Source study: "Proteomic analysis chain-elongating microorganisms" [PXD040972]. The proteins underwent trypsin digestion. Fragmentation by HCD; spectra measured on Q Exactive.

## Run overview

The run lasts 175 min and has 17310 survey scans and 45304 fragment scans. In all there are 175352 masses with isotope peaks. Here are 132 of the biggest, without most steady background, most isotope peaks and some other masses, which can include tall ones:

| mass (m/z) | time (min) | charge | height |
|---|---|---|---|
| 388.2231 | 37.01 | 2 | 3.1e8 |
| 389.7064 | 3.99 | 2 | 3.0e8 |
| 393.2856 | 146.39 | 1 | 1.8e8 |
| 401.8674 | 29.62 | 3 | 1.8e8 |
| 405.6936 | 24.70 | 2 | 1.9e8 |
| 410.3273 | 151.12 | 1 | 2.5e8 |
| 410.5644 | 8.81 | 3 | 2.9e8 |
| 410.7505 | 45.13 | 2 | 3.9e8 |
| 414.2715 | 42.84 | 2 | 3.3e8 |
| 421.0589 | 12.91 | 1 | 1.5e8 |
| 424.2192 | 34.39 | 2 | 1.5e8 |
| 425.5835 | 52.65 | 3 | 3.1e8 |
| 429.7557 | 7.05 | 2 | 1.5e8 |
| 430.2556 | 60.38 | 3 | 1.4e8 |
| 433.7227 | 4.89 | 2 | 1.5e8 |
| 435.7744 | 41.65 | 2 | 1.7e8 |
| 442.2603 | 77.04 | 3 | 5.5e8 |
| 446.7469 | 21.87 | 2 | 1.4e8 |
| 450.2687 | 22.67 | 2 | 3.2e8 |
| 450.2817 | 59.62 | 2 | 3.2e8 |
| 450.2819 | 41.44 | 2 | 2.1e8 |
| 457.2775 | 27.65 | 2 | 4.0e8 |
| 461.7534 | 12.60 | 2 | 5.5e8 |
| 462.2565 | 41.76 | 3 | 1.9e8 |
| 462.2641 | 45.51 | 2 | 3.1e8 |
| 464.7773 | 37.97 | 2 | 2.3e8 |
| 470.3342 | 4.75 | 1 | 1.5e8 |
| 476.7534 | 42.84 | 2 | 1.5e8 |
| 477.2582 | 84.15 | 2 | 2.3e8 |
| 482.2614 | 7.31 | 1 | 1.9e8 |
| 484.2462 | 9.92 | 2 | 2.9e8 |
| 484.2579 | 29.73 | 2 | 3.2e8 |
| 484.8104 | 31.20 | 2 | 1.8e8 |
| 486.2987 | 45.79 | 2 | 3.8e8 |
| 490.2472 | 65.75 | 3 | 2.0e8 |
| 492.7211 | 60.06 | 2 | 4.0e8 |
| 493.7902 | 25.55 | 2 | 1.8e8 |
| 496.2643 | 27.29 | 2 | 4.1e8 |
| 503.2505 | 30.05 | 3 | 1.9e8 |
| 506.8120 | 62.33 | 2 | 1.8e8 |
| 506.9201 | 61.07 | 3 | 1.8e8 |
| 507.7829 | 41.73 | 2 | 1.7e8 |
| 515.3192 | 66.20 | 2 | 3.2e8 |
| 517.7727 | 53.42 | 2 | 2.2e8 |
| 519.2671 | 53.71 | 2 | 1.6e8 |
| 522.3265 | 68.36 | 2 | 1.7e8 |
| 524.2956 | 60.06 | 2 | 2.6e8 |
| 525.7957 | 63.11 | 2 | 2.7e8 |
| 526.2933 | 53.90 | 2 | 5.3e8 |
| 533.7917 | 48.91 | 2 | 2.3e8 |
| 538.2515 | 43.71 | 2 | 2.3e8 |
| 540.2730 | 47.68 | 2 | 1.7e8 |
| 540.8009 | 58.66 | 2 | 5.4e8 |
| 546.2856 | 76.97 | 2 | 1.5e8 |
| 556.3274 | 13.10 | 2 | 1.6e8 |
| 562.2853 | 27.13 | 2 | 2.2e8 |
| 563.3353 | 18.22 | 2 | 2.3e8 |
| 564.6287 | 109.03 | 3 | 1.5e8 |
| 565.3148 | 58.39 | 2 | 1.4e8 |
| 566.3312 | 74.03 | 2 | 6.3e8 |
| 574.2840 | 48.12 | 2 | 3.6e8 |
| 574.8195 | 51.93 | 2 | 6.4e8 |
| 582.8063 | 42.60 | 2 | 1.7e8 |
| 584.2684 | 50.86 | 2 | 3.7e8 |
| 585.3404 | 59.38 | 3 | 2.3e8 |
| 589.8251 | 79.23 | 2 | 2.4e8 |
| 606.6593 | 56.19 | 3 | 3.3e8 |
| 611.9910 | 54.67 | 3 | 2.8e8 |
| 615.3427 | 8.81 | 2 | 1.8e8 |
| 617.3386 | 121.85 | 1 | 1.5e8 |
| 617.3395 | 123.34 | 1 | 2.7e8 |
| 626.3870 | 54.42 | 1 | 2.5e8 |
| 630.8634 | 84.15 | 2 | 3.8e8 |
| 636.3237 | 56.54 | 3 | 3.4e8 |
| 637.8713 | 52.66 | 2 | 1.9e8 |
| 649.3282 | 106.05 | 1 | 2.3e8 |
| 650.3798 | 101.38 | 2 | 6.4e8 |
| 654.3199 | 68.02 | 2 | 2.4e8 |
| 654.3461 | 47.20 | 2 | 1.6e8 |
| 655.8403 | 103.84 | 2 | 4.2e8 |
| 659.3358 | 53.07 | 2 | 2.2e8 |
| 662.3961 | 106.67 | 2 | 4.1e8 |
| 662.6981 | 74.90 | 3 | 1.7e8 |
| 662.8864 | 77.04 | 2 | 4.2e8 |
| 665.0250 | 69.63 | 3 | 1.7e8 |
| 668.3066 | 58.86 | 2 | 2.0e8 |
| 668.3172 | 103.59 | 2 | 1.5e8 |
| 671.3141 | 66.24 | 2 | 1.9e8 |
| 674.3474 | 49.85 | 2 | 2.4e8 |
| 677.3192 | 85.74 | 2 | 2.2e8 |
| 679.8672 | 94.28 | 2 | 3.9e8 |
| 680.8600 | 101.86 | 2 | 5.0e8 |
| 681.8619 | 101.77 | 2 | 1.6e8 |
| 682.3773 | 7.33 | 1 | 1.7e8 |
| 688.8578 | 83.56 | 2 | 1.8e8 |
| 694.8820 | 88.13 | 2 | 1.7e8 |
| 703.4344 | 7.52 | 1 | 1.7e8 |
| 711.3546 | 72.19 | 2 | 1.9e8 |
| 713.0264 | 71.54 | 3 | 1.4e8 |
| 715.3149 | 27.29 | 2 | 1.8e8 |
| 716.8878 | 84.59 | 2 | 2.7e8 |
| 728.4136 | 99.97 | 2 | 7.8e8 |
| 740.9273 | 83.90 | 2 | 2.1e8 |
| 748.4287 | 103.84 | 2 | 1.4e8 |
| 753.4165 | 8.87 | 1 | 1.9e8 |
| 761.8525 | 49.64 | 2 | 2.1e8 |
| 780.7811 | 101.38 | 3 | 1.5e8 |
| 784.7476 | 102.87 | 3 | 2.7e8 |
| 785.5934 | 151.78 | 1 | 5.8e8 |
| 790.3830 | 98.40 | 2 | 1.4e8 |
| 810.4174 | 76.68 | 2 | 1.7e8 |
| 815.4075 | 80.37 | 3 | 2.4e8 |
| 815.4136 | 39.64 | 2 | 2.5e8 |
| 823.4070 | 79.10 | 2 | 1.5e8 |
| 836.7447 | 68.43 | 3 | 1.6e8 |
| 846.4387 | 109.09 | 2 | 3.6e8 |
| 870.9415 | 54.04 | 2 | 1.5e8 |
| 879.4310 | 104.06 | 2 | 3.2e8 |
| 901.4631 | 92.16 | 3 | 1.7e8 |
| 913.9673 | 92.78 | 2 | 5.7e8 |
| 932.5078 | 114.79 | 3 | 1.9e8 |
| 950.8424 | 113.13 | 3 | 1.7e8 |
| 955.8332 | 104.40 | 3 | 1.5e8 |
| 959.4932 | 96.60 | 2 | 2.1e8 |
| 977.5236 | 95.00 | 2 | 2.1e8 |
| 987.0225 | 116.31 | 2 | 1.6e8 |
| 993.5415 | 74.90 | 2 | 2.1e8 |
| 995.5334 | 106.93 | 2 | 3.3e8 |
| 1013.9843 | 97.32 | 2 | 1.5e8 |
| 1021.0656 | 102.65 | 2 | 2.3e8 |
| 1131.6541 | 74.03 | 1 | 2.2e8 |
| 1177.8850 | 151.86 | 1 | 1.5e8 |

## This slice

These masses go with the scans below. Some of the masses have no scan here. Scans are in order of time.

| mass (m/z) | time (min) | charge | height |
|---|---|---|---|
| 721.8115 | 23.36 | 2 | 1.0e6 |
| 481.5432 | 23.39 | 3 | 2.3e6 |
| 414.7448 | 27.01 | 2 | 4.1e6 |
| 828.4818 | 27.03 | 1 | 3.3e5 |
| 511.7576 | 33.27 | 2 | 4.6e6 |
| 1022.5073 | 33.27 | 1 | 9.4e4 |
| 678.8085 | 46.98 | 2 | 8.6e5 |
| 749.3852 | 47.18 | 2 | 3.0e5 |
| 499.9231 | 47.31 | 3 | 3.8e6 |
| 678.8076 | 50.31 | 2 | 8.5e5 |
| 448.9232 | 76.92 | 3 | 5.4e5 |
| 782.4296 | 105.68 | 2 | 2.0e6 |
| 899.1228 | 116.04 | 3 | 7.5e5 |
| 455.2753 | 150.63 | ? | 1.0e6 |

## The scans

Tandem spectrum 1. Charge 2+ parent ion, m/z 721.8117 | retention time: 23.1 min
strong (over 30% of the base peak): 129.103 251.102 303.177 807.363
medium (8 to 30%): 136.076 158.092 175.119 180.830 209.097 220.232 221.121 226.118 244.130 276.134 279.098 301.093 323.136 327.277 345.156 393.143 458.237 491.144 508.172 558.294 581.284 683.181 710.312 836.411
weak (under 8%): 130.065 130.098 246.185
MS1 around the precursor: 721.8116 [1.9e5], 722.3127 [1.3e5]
Match: DYNDKPYEDQR
Conf.: 0.99
Not ruled out: n/a
Ions assigned:
175.119,y1
303.177,y2
710.312,y5
807.363,y6
279.098,b2
393.143,b3
508.172,b4
158.092,y1-17
491.144,b4-17
251.102,a2
244.130,int(DK)
136.076,imm Y

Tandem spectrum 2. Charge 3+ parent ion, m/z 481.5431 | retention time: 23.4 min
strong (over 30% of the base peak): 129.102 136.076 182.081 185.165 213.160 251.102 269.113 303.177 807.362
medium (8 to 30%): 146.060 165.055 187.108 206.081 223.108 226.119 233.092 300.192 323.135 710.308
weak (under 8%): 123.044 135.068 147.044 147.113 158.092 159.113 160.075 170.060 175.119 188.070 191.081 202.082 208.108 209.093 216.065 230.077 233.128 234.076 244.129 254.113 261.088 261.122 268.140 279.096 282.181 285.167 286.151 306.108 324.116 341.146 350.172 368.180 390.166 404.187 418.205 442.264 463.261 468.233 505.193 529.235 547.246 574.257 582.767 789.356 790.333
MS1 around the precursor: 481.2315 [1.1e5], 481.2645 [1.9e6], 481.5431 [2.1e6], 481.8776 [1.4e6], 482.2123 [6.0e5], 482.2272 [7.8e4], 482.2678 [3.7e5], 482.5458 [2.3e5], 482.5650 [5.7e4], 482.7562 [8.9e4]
The same neutral mass as scan 1, at another charge and at about the same time. The peaks in common include scan 1's b2, y1, y2, y5 and y6.
Match: DYNDKPYEDQR
Conf.: 0.99
Not ruled out: n/a
Ions assigned:
175.119,y1
303.177,y2
418.205,y3
547.246,y4
710.308,y5
807.362,y6
404.187,y6^2+
468.233,y7^2+
582.767,y9^2+
279.096,b2
158.092,y1-17
285.167,y2-18
286.151,y2-17
529.235,y4-18
789.356,y6-18
790.333,y6-17
574.257,y9-17^2+
261.088,b2-18
251.102,a2
390.166,int(PYE)
505.193,int(PYED)
136.076,imm Y

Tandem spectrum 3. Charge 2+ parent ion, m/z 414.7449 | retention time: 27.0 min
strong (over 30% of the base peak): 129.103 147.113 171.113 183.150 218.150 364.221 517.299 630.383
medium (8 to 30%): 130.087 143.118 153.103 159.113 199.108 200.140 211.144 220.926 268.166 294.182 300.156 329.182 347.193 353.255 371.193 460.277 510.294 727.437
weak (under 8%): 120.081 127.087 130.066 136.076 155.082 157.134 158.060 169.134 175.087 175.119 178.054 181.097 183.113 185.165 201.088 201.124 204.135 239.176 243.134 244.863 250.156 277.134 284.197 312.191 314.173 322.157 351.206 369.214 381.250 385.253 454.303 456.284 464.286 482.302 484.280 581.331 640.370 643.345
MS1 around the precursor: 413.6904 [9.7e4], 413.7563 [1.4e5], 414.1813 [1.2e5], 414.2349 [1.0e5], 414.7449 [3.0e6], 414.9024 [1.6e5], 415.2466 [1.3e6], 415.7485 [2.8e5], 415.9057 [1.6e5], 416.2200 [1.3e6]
Match: TPLGIEAK
Conf.: 0.99
Not ruled out: n/a
Ions assigned:
147.113,y1
218.150,y2
347.193,y3
460.277,y4
517.299,y5
630.383,y6
727.437,y7
364.221,y7^2+
199.108,b2
312.191,b3
369.214,b4
482.302,b5
129.103,y1-18
130.087,y1-17
200.140,y2-18
201.124,y2-17
329.182,y3-18
181.097,b2-18
294.182,b3-18
351.206,b4-18
464.286,b5-18
171.113,a2
284.197,a3
454.303,a5
183.150,int(PL-28)
201.088,int(EA)
211.144,int(PL)
243.134,int(IE)
268.166,int(PLG)
300.156,int(GIE)
314.173,int(IEA)
371.193,int(GIEA)
381.250,int(PLGI)
510.294,int(PLGIE)
581.331,int(PLGIEA)

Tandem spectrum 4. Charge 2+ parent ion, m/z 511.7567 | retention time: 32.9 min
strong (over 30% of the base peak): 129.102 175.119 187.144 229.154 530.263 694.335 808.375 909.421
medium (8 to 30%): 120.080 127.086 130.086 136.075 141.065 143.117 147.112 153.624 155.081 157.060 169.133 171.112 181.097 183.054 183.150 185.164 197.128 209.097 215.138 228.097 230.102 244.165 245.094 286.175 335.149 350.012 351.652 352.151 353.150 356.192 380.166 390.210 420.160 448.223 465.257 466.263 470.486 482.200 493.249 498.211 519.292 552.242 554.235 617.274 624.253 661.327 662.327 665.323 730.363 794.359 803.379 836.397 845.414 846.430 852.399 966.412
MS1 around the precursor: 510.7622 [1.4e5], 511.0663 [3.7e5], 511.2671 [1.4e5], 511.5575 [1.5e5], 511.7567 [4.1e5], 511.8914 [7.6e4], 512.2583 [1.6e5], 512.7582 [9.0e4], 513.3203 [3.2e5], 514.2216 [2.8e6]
Match: LGANHPM[+15.9949]GPL
Conf.: 0.99
Not ruled out: n/a
Ions assigned:
229.154,y2
286.175,y3
530.263,y5
852.399,y8
909.421,y9
171.112,b2
356.192,b4
493.249,b5
794.359,b8
466.263,y5-64
730.363,b8-64
143.117,a2
465.257,a5
380.166,int(GANH)

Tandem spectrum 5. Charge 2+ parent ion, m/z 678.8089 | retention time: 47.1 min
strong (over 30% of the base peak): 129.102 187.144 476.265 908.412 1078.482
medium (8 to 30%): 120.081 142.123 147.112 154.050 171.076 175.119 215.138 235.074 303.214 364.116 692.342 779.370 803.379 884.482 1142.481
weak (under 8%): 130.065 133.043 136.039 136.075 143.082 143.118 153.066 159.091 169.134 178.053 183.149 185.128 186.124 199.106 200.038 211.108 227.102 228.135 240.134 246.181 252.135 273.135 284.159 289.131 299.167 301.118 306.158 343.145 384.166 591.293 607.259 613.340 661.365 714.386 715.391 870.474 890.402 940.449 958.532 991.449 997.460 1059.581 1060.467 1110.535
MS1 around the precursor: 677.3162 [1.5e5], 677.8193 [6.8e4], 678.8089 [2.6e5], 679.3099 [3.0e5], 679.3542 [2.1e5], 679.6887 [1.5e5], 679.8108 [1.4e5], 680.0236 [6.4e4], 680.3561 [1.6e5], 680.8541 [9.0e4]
Match: TISM[+15.9949]ESTDGLMR
Conf.: 0.99
Not ruled out: n/a
Ions assigned:
175.119,y1
306.158,y2
476.265,y4
591.293,y5
692.342,y6
779.370,y7
908.412,y8
1142.481,y10
215.138,b2
289.131,y2-17
890.402,y8-18
991.449,y9-64
1078.482,y10-64
284.159,b3-18
187.144,a2
235.074,int(SM[+15.9949])
364.116,int(SM[+15.9949]E)

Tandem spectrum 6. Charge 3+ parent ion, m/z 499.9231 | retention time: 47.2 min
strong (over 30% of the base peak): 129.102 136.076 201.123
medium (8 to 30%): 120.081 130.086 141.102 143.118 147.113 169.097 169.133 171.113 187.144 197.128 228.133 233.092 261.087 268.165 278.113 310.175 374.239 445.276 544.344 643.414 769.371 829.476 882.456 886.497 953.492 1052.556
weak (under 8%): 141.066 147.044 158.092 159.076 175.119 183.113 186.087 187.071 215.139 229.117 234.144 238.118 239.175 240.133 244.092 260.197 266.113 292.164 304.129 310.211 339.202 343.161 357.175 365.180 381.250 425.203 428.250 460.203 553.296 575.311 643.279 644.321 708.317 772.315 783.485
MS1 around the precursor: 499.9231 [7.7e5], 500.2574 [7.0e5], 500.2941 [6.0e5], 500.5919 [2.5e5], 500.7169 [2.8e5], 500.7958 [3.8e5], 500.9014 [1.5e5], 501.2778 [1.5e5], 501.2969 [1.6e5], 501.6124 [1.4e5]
Match: YNAPVAISEKDYK
Conf.: 0.99
Not ruled out: n/a
Ions assigned:
147.113,y1
310.175,y2
425.203,y3
553.296,y4
769.371,y6
882.456,y7
953.492,y8
1052.556,y9
575.311,y10^2+
278.113,b2
129.102,y1-18
130.086,y1-17
292.164,y2-18
261.087,b2-17
268.165,int(APV)
339.202,int(APVA)
381.250,int(PVAI)
460.203,int(SEKD)
136.076,imm Y

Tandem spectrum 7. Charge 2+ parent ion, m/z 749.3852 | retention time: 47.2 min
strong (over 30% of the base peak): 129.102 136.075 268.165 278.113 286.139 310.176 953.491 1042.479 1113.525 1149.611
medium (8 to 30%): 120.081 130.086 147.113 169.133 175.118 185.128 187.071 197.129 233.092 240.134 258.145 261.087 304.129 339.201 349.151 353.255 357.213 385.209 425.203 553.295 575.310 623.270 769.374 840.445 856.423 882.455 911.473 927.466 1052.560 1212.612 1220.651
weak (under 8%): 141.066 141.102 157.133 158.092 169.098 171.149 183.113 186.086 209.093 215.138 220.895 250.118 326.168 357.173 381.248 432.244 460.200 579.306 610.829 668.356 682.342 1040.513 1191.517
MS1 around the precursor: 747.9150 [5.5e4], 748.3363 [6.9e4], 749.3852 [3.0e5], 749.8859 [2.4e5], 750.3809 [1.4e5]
Same neutral mass as scan 6, in a different charge state and at about the same time. Recurring here: scan 6's y2, y3, y4, y6, y7, y8, y9 and y10^2+.
Match: YNAPVAISEKDYK
Conf.: 0.99
Not ruled out: n/a
Ions assigned:
147.113,y1
310.176,y2
425.203,y3
553.295,y4
682.342,y5
769.374,y6
882.455,y7
953.491,y8
1052.560,y9
1149.611,y10
575.310,y10^2+
1220.651,y11
610.829,y11^2+
278.113,b2
349.151,b3
129.102,y1-18
130.086,y1-17
261.087,b2-17
250.118,a2
141.102,int(AP-28)
157.133,int(AI-28)
158.092,int(NA-28)
169.098,int(AP)
169.133,int(PV-28)
185.128,int(AI)
186.086,int(NA)
197.129,int(PV)
240.134,int(EK-18)
258.145,int(EK)
268.165,int(APV)
339.201,int(APVA)
381.248,int(PVAI)
460.200,int(SEKD)
136.075,imm Y

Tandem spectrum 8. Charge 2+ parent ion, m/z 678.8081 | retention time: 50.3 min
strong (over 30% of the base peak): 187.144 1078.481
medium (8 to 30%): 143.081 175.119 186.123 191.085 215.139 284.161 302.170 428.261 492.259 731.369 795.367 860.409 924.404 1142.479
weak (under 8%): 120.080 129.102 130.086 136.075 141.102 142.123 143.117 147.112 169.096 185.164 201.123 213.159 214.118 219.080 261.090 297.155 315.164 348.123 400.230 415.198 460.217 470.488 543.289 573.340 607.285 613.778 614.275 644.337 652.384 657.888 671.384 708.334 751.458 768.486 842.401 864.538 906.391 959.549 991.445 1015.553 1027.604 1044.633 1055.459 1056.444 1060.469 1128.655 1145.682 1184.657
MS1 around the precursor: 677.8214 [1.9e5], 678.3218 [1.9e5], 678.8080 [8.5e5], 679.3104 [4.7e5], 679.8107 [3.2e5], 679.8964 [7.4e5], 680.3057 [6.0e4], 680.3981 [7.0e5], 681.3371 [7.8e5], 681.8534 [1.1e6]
Same precursor as scan 5, but 3 min later. A modification may sit on another residue here, which would move the fragments between the two sites. Shared peaks include scan 5's b2, y1 and y10.
Match: TISMESTDGLM[+15.9949]R
Conf.: 0.99
Not ruled out: n/a
Ions assigned:
175.119,y1
492.259,y4
607.285,y5
708.334,y6
795.367,y7
924.404,y8
1142.479,y10
215.139,b2
302.170,b3
428.261,y4-64
543.289,y5-64
644.337,y6-64
731.369,y7-64
860.409,y8-64
906.391,y8-18
991.445,y9-64
1078.481,y10-64
284.161,b3-18
415.198,b4-18
187.144,a2
191.085,int(SM-28)
201.123,int(IS)
219.080,int(SM)
261.090,int(ME)
348.123,int(SME)

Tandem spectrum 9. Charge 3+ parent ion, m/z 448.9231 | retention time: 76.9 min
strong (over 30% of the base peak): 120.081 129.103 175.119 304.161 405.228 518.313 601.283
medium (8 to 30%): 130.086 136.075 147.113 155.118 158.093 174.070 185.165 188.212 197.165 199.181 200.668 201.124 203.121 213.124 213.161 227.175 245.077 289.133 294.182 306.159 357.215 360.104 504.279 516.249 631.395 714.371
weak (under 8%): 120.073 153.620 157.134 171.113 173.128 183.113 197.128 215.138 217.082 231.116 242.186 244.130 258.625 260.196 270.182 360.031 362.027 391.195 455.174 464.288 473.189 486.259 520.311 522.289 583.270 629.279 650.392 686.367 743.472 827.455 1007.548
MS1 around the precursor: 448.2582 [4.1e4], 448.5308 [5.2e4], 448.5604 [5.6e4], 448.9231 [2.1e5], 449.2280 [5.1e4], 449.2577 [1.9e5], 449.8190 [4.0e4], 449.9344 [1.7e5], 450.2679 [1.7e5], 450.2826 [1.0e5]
Match: IKDEDILIVMR
Conf.: 0.98
Not ruled out: n/a
Ions assigned:
175.119,y1
306.159,y2
405.228,y3
203.121,y3^2+
518.313,y4
631.395,y5
242.186,b2
357.215,b3
486.259,b4
601.283,b5
714.371,b6
827.455,b7
520.311,b9^2+
158.093,y1-17
289.133,y2-17
583.270,b5-18
360.104,int(DED)
473.189,int(DEDI)

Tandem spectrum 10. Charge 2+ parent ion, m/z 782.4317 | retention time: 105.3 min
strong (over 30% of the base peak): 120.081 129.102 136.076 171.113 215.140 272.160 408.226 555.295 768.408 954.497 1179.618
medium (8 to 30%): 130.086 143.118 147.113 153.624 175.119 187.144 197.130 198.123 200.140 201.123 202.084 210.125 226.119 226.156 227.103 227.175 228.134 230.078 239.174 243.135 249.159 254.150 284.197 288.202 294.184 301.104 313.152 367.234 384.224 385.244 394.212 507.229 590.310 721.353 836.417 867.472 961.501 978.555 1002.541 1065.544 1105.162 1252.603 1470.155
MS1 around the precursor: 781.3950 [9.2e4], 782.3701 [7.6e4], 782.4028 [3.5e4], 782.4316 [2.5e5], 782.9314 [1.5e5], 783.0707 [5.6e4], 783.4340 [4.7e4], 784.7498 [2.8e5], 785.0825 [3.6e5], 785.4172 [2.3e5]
Match: IGLTPQSVNVFGGFK
Conf.: 0.99
Not ruled out: n/a
Ions assigned:
147.113,y1
294.184,y2
408.226,y4
555.295,y5
768.408,y7
867.472,y8
954.497,y9
1179.618,y11
590.310,y11^2+
171.113,b2
284.197,b3
385.244,b4
129.102,y1-18
130.086,y1-17
1065.544,y10-17
367.234,b4-18
143.118,a2
187.144,int(LT-28)
197.130,int(LT-18)
198.123,int(PQ-28)
215.140,int(LT)
226.119,int(PQ)
254.150,int(GLT-18)
272.160,int(GLT)
313.152,int(PQS)
120.081,imm F

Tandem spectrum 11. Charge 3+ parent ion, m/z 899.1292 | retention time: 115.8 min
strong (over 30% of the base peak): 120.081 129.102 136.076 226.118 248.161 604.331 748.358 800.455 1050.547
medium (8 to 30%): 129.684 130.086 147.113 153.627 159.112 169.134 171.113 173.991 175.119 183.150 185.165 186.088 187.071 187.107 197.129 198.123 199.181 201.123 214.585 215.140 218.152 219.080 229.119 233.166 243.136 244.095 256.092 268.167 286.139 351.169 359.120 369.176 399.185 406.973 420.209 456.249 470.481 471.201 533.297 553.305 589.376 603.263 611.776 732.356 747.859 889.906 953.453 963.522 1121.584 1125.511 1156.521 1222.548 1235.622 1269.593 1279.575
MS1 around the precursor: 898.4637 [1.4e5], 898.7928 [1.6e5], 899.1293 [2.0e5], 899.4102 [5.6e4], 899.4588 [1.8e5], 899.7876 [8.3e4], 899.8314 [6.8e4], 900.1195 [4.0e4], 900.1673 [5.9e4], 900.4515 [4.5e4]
Match: FLNEDLLGESVEINASYPVALGDTK picked at isotope +1
Conf.: 0.90
Not ruled out: n/a
Ions assigned:
147.113,y1
248.161,y2
420.209,y4
533.297,y5
604.331,y6
800.455,y8
963.522,y9
1050.547,y10
1121.584,y11
1235.622,y12
732.356,b6
129.102,y1-18
130.086,y1-17
233.166,a2
268.167,int(PVA)
286.139,int(LGD)
359.120,int(NED)
456.249,int(VEIN)
120.081,imm F
136.076,imm Y

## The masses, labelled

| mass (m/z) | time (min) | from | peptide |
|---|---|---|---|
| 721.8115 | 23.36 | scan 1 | DYNDKPYEDQR |
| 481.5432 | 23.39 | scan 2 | DYNDKPYEDQR |
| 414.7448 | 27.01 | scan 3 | TPLGIEAK |
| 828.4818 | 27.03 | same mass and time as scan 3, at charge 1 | TPLGIEAK |
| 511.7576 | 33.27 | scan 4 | LGANHPM[+15.9949]GPL |
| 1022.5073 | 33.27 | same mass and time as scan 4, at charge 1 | LGANHPM[+15.9949]GPL |
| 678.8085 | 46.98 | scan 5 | TISM[+15.9949]ESTDGLMR |
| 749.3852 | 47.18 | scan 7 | YNAPVAISEKDYK |
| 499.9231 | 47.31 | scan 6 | YNAPVAISEKDYK |
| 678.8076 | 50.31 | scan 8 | TISMESTDGLM[+15.9949]R |
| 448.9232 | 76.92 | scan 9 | IKDEDILIVMR |
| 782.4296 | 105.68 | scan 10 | IGLTPQSVNVFGGFK |
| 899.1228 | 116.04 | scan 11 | FLNEDLLGESVEINASYPVALGDTK picked at isotope +1 |
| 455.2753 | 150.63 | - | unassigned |